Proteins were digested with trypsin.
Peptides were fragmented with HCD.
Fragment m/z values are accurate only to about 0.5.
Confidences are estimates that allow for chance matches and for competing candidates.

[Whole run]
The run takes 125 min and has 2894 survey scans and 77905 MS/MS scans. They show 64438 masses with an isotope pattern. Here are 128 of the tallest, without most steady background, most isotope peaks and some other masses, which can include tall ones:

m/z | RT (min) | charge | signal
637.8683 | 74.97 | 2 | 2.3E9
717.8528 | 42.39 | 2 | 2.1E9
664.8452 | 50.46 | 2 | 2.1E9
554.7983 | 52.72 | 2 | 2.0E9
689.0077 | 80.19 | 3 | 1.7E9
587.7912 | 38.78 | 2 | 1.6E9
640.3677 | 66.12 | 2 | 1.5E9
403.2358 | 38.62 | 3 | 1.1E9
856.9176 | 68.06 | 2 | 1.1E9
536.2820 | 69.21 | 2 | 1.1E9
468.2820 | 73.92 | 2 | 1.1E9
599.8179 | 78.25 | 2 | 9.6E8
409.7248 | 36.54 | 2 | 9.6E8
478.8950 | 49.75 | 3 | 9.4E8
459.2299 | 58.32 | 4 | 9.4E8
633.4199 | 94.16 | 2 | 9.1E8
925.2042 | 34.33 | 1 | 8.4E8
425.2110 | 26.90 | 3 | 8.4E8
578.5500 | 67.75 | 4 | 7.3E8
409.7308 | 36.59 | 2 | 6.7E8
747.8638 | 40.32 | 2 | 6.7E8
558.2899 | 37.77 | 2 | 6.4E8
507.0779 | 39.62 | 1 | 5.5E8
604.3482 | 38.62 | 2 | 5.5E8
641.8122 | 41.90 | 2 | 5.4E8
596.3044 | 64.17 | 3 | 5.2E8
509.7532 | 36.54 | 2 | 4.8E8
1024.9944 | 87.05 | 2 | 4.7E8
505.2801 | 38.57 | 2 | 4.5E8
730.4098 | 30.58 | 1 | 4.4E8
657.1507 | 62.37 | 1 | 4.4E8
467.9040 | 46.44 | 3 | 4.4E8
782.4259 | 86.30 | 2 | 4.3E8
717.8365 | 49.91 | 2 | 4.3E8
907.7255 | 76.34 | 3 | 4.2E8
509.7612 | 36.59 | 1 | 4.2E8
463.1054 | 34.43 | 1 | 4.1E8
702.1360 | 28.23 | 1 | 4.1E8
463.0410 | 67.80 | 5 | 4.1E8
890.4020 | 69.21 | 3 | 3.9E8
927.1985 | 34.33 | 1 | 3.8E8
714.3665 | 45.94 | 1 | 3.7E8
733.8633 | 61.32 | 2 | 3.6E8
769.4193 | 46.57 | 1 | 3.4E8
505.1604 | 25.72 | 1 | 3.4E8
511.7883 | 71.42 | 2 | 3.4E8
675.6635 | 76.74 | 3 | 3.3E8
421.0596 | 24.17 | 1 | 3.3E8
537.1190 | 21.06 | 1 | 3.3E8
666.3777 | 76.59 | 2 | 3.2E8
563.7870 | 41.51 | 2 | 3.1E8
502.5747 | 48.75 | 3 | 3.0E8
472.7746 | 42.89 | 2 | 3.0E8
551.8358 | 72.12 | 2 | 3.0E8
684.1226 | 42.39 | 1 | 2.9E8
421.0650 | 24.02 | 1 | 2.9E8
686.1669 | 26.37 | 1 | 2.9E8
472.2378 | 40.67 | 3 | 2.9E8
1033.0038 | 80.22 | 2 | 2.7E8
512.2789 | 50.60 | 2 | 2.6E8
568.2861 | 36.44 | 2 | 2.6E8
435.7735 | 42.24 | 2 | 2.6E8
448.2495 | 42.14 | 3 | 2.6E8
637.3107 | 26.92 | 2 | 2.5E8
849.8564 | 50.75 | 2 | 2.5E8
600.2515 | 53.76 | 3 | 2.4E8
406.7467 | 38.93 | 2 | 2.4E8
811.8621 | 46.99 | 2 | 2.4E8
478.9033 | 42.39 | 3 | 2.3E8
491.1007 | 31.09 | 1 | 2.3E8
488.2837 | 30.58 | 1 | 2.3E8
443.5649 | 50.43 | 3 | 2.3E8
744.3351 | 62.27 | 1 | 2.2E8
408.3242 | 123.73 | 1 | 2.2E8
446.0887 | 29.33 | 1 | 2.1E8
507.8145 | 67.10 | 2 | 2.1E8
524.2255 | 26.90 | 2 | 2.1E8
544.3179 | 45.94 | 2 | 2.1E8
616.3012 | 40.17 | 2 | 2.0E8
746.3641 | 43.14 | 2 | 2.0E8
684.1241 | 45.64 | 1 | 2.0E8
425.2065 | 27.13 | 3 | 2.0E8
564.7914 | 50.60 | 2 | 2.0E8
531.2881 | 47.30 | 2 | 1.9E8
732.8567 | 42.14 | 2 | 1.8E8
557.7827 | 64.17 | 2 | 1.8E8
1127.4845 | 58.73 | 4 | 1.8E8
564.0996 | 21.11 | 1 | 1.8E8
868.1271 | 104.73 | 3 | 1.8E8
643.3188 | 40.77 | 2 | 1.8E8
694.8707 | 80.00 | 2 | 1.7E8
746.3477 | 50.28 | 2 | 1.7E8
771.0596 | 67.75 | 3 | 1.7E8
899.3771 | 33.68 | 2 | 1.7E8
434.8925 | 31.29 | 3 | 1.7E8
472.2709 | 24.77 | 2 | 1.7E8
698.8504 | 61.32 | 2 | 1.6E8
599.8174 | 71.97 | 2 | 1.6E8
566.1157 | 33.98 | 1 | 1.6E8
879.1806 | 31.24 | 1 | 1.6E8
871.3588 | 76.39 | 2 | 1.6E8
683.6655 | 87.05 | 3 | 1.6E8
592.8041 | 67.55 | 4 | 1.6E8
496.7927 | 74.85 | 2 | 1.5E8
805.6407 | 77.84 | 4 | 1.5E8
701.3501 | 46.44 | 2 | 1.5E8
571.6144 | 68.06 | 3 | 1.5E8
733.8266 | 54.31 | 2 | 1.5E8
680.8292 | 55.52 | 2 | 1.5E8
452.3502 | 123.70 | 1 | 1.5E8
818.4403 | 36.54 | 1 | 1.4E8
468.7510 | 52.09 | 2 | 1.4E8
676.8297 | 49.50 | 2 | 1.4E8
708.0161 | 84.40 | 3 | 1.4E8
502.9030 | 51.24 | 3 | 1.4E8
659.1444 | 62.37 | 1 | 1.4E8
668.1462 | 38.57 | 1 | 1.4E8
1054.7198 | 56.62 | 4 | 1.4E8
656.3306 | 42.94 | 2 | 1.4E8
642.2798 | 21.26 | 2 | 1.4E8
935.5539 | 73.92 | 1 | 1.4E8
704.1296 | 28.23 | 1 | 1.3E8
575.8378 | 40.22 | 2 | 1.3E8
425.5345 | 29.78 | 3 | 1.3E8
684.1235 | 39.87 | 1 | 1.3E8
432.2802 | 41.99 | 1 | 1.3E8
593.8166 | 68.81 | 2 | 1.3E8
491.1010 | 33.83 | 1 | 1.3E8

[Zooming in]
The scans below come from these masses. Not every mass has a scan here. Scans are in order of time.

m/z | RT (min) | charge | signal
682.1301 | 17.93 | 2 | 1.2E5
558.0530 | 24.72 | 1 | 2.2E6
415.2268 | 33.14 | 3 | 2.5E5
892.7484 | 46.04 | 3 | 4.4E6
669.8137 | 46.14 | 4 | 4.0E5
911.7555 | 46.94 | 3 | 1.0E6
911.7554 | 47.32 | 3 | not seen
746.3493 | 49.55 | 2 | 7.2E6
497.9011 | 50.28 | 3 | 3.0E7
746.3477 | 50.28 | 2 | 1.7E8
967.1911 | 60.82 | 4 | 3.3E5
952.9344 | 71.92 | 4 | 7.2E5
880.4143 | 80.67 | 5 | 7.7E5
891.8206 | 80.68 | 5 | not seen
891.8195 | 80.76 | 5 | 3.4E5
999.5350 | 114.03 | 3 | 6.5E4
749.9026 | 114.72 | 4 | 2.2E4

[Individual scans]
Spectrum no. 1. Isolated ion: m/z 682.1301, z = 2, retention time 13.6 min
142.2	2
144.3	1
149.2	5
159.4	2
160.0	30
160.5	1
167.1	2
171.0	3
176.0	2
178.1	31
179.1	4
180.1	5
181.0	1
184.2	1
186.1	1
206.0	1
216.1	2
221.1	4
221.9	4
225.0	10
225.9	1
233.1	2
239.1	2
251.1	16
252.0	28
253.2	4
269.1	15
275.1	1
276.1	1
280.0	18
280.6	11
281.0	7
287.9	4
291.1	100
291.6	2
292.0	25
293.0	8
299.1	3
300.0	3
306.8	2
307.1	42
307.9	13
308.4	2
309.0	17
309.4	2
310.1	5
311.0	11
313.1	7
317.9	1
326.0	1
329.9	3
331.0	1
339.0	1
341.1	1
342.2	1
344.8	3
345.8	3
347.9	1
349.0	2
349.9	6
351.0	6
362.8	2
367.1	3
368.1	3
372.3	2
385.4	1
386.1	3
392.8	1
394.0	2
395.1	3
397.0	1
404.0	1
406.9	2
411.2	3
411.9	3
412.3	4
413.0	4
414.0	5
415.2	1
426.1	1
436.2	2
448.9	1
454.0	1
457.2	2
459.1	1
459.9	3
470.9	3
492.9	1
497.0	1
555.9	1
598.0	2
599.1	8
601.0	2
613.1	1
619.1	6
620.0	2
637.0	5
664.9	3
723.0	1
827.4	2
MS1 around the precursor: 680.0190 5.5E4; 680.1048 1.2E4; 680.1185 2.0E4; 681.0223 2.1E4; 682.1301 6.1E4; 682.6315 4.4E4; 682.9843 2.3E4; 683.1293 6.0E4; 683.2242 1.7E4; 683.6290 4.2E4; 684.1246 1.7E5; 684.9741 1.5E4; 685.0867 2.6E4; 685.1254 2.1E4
Peptide: no peptide assigned

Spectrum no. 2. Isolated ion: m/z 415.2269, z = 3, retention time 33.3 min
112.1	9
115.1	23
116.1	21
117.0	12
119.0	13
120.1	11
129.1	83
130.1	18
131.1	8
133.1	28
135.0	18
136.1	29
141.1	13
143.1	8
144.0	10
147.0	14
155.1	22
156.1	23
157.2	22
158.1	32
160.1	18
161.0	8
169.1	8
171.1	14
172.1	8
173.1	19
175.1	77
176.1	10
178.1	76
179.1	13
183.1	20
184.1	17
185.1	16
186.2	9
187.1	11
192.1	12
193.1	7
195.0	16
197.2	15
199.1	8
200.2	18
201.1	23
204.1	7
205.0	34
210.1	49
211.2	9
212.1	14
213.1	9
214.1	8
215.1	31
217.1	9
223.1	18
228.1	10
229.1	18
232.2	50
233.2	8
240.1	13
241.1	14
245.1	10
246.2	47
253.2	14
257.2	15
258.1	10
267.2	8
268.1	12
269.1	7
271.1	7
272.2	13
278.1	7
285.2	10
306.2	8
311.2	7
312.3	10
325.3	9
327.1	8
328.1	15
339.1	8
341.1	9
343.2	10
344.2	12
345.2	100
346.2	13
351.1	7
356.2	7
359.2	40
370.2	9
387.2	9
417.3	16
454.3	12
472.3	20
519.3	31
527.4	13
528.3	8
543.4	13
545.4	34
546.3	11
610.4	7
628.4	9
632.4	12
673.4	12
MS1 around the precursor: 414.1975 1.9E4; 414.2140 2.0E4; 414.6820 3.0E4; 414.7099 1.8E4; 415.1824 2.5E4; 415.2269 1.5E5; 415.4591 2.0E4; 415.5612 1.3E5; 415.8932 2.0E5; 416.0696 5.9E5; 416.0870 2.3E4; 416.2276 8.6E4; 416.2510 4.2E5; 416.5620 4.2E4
Peptide: KVDEVGAEALGR (confidence 99%)
Assignments: 345.2: y(3), 175.1: y(1), 232.2: y(2), 545.4: y(5), 472.3: b(4), 200.2: a(2), 454.3: b(4)-H2O, 673.4: y(7), 546.3: y(5) 13C, 343.2: b(3), 228.1: b(2), 628.4: b(6), 325.3: b(3)-H2O, 610.4: b(6)-H2O

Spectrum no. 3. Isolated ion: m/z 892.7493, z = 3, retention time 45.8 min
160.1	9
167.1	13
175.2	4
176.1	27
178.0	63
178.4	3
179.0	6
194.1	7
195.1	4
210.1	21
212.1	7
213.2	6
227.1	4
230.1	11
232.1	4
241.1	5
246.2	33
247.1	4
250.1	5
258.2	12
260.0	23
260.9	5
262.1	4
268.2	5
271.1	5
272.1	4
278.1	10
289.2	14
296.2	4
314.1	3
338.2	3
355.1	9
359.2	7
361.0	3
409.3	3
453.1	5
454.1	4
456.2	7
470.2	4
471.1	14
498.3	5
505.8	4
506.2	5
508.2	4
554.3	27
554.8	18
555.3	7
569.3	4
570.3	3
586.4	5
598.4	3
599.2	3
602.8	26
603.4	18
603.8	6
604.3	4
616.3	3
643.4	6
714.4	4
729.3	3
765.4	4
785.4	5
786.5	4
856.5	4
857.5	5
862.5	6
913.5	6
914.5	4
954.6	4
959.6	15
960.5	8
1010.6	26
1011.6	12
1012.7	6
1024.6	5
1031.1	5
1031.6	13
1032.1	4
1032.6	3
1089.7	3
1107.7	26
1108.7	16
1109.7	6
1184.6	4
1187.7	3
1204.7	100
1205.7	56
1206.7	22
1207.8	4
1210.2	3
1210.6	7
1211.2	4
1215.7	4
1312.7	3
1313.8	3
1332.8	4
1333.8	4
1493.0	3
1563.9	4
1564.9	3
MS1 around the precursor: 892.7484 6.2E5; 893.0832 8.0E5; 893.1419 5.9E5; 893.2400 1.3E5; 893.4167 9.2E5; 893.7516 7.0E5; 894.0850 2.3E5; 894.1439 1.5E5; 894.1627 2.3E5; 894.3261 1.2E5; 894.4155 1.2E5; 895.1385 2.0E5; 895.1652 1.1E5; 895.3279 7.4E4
Peptide: C(cam)PPC(cam)TPESLAAC(cam)KPPPGAAAGPAGDAR (confidence 99%)
Assignments: 1204.7: y(14), 178.0: b(3)²⁺, 1205.7: y(14) 13C, 246.2: y(2), 554.3: y(13)²⁺, 1010.6: y(12), 1107.7: y(13), 602.8: y(14)²⁺, 1108.7: y(13) 13C, 258.2: b(2), 1011.6: y(12) 13C, 230.1: a(2), 355.1: b(3), 643.4: y(7), 913.5: y(11), 586.4: y(6), 1031.1: y(22)²⁺, 569.3: y(6)-NH3, 1332.8: y(15), 714.4: y(8), 1563.9: y(17), 914.5: y(11) 13C, 1184.6: b(11), 1333.8: y(15) 13C, 856.5: y(10), 175.2: y(1), 1493.0: y(16), 598.4: b(5)-H2O, 616.3: b(5), 1564.9: y(17) 13C, 1210.2: y(25)²⁺

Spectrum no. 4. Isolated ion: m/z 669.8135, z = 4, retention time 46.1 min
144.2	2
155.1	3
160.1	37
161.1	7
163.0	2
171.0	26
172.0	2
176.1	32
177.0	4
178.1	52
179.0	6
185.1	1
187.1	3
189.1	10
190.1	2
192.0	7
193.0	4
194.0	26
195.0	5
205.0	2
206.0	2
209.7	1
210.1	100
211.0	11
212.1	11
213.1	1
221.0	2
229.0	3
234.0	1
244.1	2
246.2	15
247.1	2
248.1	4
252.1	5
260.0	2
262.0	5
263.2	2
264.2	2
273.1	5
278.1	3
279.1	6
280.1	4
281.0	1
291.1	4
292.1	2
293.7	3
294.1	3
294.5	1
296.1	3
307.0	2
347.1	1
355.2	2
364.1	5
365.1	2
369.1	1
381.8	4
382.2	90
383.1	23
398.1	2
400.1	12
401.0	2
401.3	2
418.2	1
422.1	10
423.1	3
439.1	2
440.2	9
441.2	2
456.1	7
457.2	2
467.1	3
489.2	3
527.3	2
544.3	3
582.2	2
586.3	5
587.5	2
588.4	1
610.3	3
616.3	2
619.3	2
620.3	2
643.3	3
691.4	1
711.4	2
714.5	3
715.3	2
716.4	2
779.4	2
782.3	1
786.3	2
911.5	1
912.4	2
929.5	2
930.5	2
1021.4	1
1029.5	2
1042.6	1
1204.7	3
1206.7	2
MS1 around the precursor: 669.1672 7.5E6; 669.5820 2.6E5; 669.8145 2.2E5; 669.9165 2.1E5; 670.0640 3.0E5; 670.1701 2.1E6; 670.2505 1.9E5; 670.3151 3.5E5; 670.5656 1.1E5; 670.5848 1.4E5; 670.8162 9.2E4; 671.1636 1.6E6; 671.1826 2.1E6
Same neutral mass as scan 3, at another charge and at about the same time. Shared peaks include scan 3's b(3)²⁺, b(5), y(2), y(6), y(7), y(8) and y(14).
Peptide: C(cam)PPC(cam)TPESLAAC(cam)KPPPGAAAGPAGDAR (confidence 90%)
Assignments: 210.1: y(4)²⁺, 178.1: b(3)²⁺, 246.2: y(2), 400.1: y(4)-H2O, 422.1: b(7)²⁺, 586.3: y(6), 643.3: y(7), 714.5: y(8), 1204.7: y(14), 489.2: y(5), 616.3: b(5), 401.0: y(4)-H2O 13C, 715.3: y(8) 13C, 587.5: y(6) 13C

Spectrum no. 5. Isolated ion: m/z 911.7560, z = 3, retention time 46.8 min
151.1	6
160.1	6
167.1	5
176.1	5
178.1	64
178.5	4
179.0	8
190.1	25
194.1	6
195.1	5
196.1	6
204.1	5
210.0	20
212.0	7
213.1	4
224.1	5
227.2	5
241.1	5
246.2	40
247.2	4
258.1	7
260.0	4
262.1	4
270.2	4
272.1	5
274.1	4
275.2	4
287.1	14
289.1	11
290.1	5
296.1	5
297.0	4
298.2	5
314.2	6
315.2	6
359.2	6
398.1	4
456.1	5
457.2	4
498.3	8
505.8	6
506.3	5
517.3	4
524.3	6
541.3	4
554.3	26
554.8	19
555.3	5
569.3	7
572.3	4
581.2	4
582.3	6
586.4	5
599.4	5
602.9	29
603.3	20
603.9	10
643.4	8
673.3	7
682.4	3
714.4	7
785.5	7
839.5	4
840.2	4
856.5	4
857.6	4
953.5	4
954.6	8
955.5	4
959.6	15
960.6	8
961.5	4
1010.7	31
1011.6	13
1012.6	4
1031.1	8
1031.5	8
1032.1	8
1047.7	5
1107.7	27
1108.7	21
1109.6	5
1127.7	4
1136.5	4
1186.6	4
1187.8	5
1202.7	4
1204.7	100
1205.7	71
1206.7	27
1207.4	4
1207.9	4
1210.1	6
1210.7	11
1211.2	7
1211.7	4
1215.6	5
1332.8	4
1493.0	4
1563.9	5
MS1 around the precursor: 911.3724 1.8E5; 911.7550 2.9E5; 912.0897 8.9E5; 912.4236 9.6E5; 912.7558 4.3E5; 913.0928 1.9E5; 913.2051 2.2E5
Peptide: no peptide assigned

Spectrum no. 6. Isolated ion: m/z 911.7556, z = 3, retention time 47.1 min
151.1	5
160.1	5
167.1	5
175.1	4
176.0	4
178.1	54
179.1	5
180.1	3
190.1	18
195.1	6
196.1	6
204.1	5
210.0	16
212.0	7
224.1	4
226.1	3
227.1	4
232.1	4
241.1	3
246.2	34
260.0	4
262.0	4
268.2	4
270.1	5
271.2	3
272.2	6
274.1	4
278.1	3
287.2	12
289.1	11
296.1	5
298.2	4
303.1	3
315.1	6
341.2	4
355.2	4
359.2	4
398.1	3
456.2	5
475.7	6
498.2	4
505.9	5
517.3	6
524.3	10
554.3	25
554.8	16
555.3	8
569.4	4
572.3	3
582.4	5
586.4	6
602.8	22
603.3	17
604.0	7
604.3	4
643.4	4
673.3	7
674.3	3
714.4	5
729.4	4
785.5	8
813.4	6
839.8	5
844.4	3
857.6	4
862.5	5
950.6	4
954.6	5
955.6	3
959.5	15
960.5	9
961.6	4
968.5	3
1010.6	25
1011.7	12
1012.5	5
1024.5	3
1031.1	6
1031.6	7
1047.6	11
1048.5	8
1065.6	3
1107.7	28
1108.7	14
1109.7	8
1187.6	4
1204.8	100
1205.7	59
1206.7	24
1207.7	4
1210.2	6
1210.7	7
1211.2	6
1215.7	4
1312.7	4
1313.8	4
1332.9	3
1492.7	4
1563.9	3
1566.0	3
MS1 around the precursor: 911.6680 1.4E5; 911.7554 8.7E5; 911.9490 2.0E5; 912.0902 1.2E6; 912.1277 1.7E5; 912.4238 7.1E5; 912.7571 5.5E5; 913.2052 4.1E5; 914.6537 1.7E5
Against scan 3, this peptide measures about 57.02 Da heavier. Recurring here: scan 3's y(13)²⁺, y(14), y(14)²⁺, y(15), y(16), y(17), y(22)²⁺ and y(25)²⁺. Shifted by that mass: that scan's b(2) to 315.1, b(5) to 673.3.
Peptide: (cam)-C(cam)PPC(cam)TPESLAAC(cam)KPPPGAAAGPAGDAR (confidence 65%)
Assignments: 1204.8: y(14), 1205.7: y(14) 13C, 246.2: y(2), 1107.7: y(13), 1010.6: y(12), 602.8: y(14)²⁺, 190.1: a(1), 210.0: y(4)²⁺, 554.8: y(13)²⁺, 1108.7: y(13) 13C, 1011.7: y(12) 13C, 287.2: a(2), 785.5: y(9), 673.3: b(5), 1031.1: y(22)²⁺, 1210.2: y(25)²⁺, 315.1: b(2), 586.4: y(6), 714.4: y(8), 862.5: b(15)²⁺, 175.1: y(1), 643.4: y(7), 569.4: y(6)-NH3, 1492.7: y(16), 674.3: b(5) 13C, 1563.9: y(17), 968.5: b(8)-H2O, 572.3: b(4), 1332.9: y(15)

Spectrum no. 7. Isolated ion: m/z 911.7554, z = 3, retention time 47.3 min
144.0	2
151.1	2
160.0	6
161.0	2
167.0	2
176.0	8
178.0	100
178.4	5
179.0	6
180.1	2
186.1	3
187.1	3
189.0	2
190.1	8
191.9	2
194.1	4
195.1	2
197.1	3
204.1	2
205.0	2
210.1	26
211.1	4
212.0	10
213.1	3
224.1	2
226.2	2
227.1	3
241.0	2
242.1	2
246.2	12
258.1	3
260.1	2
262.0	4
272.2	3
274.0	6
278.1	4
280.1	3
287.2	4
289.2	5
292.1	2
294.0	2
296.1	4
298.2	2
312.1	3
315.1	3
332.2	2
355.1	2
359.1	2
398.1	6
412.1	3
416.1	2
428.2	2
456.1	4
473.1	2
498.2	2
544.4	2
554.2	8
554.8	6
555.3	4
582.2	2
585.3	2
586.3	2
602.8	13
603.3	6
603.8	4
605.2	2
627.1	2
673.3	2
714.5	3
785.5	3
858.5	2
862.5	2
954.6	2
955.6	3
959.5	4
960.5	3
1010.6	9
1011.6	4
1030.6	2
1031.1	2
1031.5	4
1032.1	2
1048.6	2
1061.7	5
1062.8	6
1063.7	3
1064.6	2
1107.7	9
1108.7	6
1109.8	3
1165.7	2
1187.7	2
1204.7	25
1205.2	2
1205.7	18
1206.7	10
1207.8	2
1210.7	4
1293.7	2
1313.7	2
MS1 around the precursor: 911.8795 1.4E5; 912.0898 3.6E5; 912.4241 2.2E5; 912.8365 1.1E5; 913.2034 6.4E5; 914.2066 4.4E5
Peptide: not identified

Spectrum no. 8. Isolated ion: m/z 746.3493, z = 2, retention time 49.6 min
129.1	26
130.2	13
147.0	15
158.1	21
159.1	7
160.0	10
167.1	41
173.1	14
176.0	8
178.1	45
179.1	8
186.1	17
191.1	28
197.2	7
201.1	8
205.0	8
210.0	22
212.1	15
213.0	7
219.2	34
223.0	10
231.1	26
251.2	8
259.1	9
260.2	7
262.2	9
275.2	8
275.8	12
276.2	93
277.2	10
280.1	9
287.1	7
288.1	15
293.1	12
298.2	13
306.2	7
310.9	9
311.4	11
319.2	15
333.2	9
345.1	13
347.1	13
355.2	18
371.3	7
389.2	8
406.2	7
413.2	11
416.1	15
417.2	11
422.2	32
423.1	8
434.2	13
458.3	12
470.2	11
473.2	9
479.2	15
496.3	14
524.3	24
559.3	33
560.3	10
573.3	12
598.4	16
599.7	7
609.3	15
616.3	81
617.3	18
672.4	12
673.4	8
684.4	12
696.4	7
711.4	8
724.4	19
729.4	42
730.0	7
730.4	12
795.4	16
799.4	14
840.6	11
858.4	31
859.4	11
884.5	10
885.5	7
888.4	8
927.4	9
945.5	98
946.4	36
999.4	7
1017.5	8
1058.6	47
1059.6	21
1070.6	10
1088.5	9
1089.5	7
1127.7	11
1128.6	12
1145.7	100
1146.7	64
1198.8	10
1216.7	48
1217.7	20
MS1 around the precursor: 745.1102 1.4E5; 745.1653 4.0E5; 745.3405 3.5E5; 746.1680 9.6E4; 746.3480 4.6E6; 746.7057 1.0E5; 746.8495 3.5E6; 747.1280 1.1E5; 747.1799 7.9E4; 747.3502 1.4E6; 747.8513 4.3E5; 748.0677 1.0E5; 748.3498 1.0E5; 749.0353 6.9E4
Peptide: none found

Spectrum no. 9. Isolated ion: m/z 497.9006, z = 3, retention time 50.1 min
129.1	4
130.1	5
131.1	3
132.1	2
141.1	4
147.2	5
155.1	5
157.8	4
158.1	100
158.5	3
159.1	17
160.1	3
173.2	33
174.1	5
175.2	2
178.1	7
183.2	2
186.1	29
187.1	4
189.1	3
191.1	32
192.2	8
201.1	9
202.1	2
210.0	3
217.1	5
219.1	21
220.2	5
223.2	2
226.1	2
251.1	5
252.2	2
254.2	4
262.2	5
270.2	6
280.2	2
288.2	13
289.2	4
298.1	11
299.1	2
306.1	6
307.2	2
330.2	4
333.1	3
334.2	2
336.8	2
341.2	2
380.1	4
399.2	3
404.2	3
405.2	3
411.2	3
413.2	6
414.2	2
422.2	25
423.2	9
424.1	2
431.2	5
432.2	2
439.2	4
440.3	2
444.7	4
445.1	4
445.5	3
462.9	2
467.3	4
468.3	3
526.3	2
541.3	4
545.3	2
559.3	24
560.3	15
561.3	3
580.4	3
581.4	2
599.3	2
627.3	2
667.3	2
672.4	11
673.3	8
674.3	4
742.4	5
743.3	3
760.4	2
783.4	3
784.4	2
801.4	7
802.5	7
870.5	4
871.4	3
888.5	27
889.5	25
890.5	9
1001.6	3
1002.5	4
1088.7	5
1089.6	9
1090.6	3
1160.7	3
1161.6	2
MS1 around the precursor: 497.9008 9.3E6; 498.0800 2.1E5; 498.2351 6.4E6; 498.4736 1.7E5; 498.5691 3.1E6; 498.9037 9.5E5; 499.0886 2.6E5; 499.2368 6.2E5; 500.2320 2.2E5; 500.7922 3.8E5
Peptide: GTFANLSELHC(cam)DK (confidence 90%)
Assignments: 888.5: y(7), 422.2: y(3), 559.3: y(4), 288.2: b(3)-H2O, 672.4: y(5), 423.2: y(3) 13C, 802.5: b(8)-H2O, 801.4: y(6), 306.1: b(3), 147.2: y(1), 130.1: y(1)-NH3, 262.2: y(2), 129.1: y(1)-H2O, 467.3: b(9)²⁺, 541.3: y(4)-H2O, 141.1: b(2)-H2O, 404.2: y(3)-H2O, 1001.6: y(8), 667.3: y(11)²⁺

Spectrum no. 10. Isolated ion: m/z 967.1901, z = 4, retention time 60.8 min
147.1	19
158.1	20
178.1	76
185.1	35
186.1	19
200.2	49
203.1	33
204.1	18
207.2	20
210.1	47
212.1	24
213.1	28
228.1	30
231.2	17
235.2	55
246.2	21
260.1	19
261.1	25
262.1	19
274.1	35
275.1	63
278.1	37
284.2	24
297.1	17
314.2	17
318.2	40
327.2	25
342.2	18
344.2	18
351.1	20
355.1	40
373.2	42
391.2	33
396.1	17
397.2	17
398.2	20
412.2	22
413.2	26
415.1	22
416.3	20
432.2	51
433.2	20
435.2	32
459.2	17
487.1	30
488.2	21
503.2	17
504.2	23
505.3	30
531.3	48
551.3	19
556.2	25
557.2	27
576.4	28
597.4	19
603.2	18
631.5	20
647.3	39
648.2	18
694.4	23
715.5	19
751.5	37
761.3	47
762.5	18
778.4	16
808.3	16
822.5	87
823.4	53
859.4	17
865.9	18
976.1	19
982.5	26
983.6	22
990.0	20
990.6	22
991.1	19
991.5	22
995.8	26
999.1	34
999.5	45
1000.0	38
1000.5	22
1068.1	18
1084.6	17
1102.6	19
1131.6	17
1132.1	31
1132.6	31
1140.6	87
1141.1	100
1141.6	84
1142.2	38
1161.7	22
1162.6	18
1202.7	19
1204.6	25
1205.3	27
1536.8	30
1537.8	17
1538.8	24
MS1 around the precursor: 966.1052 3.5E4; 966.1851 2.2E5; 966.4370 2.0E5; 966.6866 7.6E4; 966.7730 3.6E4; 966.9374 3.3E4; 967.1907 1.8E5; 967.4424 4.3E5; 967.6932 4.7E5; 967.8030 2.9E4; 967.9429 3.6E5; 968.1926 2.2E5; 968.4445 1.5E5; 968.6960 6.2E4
Peptide: ETC(cam)NC(cam)LYNINAKPGEPH(cam)LIDQDMLC(cam)AGYVNGNK (confidence 25%); or ETC(cam)NC(cam)LYNINAKPGEPHLIDQDM(cam)LC(cam)AGYVNGNK (confidence 15%); or ETC(cam)NC(cam)LYNINAKPGE(cam)PHLIDQDMLC(cam)AGYVNGNK (confidence 10%); or ETC(cam)NC(cam)LYNINAKPGEPHLIDQD(cam)MLC(cam)AGYVNGNK (confidence 10%)
Too few site-determining ions to place the modification firmly.
Assignments (first sequence): 822.5: y(8), 823.4: y(8) 13C, 432.2: y(4), 531.3: y(5), 761.3: b(6)-NH3 or b(19)³⁺, 373.2: b(3)-H2O, 318.2: y(3), 751.5: y(7), 203.1: a(2), 391.2: b(3), 1132.6: b(19)-H2O²⁺, 505.3: b(4), 213.1: b(2)-H2O, 982.5: y(9), 261.1: y(2), 694.4: y(6), 433.2: y(4) 13C, 976.1: y(26)³⁺, 147.1: y(1), 1068.1: y(28)³⁺, 231.2: b(2), 778.4: b(6)

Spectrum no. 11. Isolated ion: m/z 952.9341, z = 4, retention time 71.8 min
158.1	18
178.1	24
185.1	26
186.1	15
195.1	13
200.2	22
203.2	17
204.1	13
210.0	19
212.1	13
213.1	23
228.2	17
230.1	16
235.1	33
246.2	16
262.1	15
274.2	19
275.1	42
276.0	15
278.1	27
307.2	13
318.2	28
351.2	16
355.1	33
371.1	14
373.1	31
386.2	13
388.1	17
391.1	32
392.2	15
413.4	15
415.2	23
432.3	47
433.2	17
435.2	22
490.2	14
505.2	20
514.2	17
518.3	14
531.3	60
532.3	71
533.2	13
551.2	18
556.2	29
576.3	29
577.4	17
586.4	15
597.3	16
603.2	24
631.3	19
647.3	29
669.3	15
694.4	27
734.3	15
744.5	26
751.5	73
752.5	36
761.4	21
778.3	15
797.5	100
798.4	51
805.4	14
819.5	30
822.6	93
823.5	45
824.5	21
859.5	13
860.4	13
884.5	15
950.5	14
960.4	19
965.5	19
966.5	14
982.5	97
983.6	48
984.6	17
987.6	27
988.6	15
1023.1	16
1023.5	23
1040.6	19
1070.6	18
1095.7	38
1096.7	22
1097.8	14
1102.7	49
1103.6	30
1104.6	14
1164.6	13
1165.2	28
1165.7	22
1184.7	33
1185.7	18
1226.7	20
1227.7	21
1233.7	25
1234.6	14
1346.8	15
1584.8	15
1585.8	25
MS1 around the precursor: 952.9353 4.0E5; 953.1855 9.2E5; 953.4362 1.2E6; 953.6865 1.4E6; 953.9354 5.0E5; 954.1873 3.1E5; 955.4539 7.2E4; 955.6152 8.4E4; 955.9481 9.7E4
Peptide: ETC(cam)NC(cam)LYNINAKPGEPHLIDQDMLC(cam)AGYVNGNK (confidence 98%)
Assignments: 982.5: y(9), 822.6: y(8), 751.5: y(7), 531.3: y(5), 1102.7: y(29)³⁺, 983.6: y(9) 13C, 432.3: y(4), 823.5: y(8) 13C, 1095.7: y(10), 752.5: y(7) 13C, 391.1: b(3), 647.3: b(5)-H2O, 318.2: y(3), 694.4: y(6), 415.2: y(4)-NH3, 1096.7: y(10) 13C, 761.4: b(6)-NH3, 1226.7: y(11), 505.2: b(4), 965.5: y(9)-NH3 or y(17)-H2O²⁺, 203.2: a(2), 433.2: y(4) 13C, 1023.1: y(18)²⁺, 1584.8: y(14), 778.3: b(6), 805.4: y(8)-NH3, 1164.6: y(21)²⁺ or b(30)³⁺

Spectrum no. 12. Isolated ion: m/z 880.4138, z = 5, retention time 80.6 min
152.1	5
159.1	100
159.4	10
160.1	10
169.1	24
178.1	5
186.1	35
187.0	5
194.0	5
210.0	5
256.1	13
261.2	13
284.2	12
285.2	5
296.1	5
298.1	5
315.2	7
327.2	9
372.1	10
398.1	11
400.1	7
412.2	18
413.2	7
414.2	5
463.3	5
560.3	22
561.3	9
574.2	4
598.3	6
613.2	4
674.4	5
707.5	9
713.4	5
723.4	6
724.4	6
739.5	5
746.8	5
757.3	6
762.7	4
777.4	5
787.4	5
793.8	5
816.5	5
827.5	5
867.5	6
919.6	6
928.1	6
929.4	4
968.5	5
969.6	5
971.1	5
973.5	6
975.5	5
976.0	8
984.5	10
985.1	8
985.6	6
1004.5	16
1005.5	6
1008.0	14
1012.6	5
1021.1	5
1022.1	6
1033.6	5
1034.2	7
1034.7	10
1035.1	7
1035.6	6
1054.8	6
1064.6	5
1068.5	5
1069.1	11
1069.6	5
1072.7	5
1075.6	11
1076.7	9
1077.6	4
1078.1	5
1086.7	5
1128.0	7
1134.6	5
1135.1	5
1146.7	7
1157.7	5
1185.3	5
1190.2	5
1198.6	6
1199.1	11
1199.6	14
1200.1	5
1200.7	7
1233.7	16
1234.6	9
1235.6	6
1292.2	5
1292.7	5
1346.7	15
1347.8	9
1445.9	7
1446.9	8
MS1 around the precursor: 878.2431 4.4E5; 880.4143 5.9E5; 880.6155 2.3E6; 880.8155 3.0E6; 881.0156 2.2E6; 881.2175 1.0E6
Peptide: GQWPWQVSINHHGTHVC(cam)GGSLVSNQWVLSAAHC(cam)FPSDNK (confidence 99%)
Assignments: 159.1: imm(W), 186.1: b(2), 169.1: b(2)-NH3, 560.3: y(5), 1233.7: y(11), 1004.5: y(8), 1346.7: y(12), 261.2: y(2), 1075.6: y(9), 372.1: b(3), 707.5: y(6), 1347.8: y(12) 13C, 1076.7: y(9) 13C, 561.3: y(5) 13C, 1234.6: y(11) 13C, 1446.9: y(13) 13C, 1445.9: y(13), 1146.7: y(10), 1005.5: y(8) 13C, 867.5: y(7), 463.3: y(4)

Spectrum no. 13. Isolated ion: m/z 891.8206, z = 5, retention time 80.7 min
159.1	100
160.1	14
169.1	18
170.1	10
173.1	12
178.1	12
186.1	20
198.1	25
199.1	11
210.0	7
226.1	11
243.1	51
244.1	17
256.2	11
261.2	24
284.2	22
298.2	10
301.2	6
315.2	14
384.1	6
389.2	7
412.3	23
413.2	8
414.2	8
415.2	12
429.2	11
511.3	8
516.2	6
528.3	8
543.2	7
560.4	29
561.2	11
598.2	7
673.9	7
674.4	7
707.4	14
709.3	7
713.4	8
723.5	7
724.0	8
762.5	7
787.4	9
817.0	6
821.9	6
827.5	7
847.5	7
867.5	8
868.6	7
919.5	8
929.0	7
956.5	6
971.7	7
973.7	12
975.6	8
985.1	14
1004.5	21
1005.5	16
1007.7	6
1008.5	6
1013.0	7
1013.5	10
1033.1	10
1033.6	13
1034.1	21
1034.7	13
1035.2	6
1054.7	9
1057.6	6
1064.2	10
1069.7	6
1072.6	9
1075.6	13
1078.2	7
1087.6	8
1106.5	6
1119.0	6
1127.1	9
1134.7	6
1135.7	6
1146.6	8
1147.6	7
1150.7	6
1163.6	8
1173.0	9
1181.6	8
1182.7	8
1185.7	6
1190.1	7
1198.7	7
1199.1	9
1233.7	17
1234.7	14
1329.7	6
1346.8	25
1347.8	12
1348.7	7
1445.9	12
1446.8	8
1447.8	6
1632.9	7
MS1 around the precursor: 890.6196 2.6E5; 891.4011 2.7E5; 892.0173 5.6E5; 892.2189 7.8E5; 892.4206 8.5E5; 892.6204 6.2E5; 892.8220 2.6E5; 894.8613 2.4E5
Peptide: (cam)-GQWPWQVSINHHGTHVC(cam)GGSLVSNQWVLSAAHC(cam)FPSDNK (confidence 30%)
Assignments: 159.1: imm(W), 243.1: b(2), 560.4: y(5), 1346.8: y(12), 261.2: y(2), 412.3: b(3)-NH3, 1004.5: y(8), 1233.7: y(11), 1005.5: y(8) 13C, 707.4: y(6), 1234.7: y(11) 13C, 1075.6: y(9), 1347.8: y(12) 13C, 1445.9: y(13), 429.2: b(3), 561.2: y(5) 13C, 226.1: b(2)-NH3, 1146.6: y(10), 413.2: b(3)-NH3 13C, 867.5: y(7), 1446.8: y(13) 13C, 1147.6: y(10) 13C, 1078.2: y(19)-H2O²⁺, 723.5: y(13)²⁺, 673.9: y(12)²⁺, 1198.7: b(21)²⁺, 1008.5: b(8)-H2O, 1057.6: y(9)-H2O, 1329.7: y(12)-NH3

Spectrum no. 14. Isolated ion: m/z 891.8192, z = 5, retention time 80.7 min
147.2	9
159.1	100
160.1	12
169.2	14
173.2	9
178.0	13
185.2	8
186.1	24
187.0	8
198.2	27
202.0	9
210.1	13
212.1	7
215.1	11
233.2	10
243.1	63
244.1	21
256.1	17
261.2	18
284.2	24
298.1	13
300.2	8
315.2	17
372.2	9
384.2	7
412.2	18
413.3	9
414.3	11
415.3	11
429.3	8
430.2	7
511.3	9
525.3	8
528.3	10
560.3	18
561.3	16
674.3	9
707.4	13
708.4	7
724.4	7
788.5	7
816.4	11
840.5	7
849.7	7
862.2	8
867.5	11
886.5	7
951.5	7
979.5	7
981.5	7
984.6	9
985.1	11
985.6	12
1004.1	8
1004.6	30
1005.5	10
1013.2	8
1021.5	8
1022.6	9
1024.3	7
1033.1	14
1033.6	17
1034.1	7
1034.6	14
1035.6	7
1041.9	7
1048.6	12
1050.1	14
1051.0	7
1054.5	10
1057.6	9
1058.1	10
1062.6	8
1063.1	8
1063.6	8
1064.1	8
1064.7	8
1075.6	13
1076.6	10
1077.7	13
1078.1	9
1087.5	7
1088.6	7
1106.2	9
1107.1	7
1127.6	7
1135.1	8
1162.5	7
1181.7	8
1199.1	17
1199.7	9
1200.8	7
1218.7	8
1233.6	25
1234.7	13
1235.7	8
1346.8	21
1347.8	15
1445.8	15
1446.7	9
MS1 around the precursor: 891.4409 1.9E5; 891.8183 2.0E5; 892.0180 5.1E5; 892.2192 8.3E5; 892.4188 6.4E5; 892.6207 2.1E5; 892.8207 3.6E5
Peptide: no peptide assigned

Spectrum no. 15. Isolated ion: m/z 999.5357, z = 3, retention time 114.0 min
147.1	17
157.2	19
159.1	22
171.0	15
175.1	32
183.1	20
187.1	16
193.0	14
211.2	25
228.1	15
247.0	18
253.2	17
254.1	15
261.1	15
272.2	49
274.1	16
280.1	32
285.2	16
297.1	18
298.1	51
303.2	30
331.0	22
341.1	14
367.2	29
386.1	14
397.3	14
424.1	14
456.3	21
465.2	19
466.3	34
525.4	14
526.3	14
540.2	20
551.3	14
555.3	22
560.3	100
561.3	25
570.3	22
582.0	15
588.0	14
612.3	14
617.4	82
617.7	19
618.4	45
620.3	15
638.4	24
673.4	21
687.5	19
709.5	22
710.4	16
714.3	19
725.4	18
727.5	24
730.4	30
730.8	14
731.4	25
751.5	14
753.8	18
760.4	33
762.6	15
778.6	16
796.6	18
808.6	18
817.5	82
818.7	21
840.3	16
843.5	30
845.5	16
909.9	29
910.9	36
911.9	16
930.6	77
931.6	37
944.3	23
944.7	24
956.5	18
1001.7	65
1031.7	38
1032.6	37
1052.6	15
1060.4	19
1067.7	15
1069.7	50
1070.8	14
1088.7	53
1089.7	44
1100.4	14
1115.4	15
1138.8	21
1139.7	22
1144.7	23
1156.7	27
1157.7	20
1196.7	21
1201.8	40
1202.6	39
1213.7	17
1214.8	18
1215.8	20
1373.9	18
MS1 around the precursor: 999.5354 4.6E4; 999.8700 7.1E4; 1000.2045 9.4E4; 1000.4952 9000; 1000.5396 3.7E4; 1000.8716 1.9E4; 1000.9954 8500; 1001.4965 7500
Peptide: SGESPTANVLLSPLSVATALSALSLGAE(cam)QR (confidence 70%)
Assignments: 560.3: y(4), 817.5: y(7), 617.4: y(5), 930.6: y(8), 1001.7: y(9), 1088.7: y(10), 1069.7: b(11), 1089.7: y(10) 13C, 1201.8: y(11), 1202.6: y(11) 13C, 931.6: y(8) 13C, 175.1: y(1), 843.5: b(9), 730.4: y(6), 303.2: y(2), 1156.7: b(12), 561.3: y(4) 13C, 727.5: b(15)²⁺ or b(8)-NH3, 1139.7: b(12)-NH3, 818.7: y(7) 13C, 1157.7: b(12) 13C, 157.2: y(1)-H2O, 1373.9: y(13), 956.5: b(10), 274.1: b(3), 1052.6: b(11)-NH3, 612.3: b(7)-H2O, 1070.8: b(11) 13C

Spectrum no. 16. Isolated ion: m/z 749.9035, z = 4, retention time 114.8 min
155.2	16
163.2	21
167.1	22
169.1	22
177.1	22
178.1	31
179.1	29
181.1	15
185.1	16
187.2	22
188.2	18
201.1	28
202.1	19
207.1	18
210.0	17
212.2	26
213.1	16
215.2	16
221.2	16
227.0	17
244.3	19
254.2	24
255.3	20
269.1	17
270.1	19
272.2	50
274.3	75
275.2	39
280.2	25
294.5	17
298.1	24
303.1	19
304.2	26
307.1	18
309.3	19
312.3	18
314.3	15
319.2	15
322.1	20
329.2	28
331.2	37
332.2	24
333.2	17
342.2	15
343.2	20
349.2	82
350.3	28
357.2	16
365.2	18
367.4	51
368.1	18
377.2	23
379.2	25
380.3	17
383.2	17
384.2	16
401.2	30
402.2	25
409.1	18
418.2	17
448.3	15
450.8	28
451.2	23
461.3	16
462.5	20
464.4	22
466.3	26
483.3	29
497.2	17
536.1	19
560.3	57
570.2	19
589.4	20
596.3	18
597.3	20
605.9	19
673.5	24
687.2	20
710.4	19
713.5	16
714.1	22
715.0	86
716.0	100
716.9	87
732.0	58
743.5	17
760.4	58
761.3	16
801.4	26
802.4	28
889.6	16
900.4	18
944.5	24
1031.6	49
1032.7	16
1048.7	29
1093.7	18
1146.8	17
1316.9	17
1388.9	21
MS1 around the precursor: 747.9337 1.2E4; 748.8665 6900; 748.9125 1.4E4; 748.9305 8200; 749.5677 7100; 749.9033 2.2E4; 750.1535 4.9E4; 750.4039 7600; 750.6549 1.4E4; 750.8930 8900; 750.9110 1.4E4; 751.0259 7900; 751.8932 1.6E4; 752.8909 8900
Peptide: (cam)-SGESPTANVLLSPLSVATALSALSLGAEQR (confidence 40%)
Assignments: 760.4: y(7), 560.3: y(5), 1031.6: y(10), 331.2: b(3), 801.4: b(8), 673.5: y(6), 944.5: y(9), 687.2: b(7), 303.1: y(2) or a(3), 900.4: b(9), 418.2: b(4), 497.2: b(5)-H2O, 1316.9: y(13), 761.3: y(7) 13C, 1032.7: y(10) 13C

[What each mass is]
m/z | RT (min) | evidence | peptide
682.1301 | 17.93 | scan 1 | unknown
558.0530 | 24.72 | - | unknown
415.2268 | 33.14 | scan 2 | KVDEVGAEALGR
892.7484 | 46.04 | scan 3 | C(cam)PPC(cam)TPESLAAC(cam)KPPPGAAAGPAGDAR
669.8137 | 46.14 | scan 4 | C(cam)PPC(cam)TPESLAAC(cam)KPPPGAAAGPAGDAR
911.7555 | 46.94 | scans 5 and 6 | (cam)-C(cam)PPC(cam)TPESLAAC(cam)KPPPGAAAGPAGDAR (uncertain)
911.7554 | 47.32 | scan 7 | unknown
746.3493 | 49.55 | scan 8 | unknown
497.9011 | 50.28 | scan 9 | GTFANLSELHC(cam)DK
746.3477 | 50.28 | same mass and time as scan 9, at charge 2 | GTFANLSELHC(cam)DK
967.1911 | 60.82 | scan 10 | ETC(cam)NC(cam)LYNINAKPGEPH(cam)LIDQDMLC(cam)AGYVNGNK (only a guess)
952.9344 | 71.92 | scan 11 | ETC(cam)NC(cam)LYNINAKPGEPHLIDQDMLC(cam)AGYVNGNK
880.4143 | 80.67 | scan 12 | GQWPWQVSINHHGTHVC(cam)GGSLVSNQWVLSAAHC(cam)FPSDNK
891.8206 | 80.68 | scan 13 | (cam)-GQWPWQVSINHHGTHVC(cam)GGSLVSNQWVLSAAHC(cam)FPSDNK (only a guess)
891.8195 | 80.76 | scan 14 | unknown
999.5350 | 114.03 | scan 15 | SGESPTANVLLSPLSVATALSALSLGAE(cam)QR (uncertain)
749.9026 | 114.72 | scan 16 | (cam)-SGESPTANVLLSPLSVATALSALSLGAEQR (only a guess)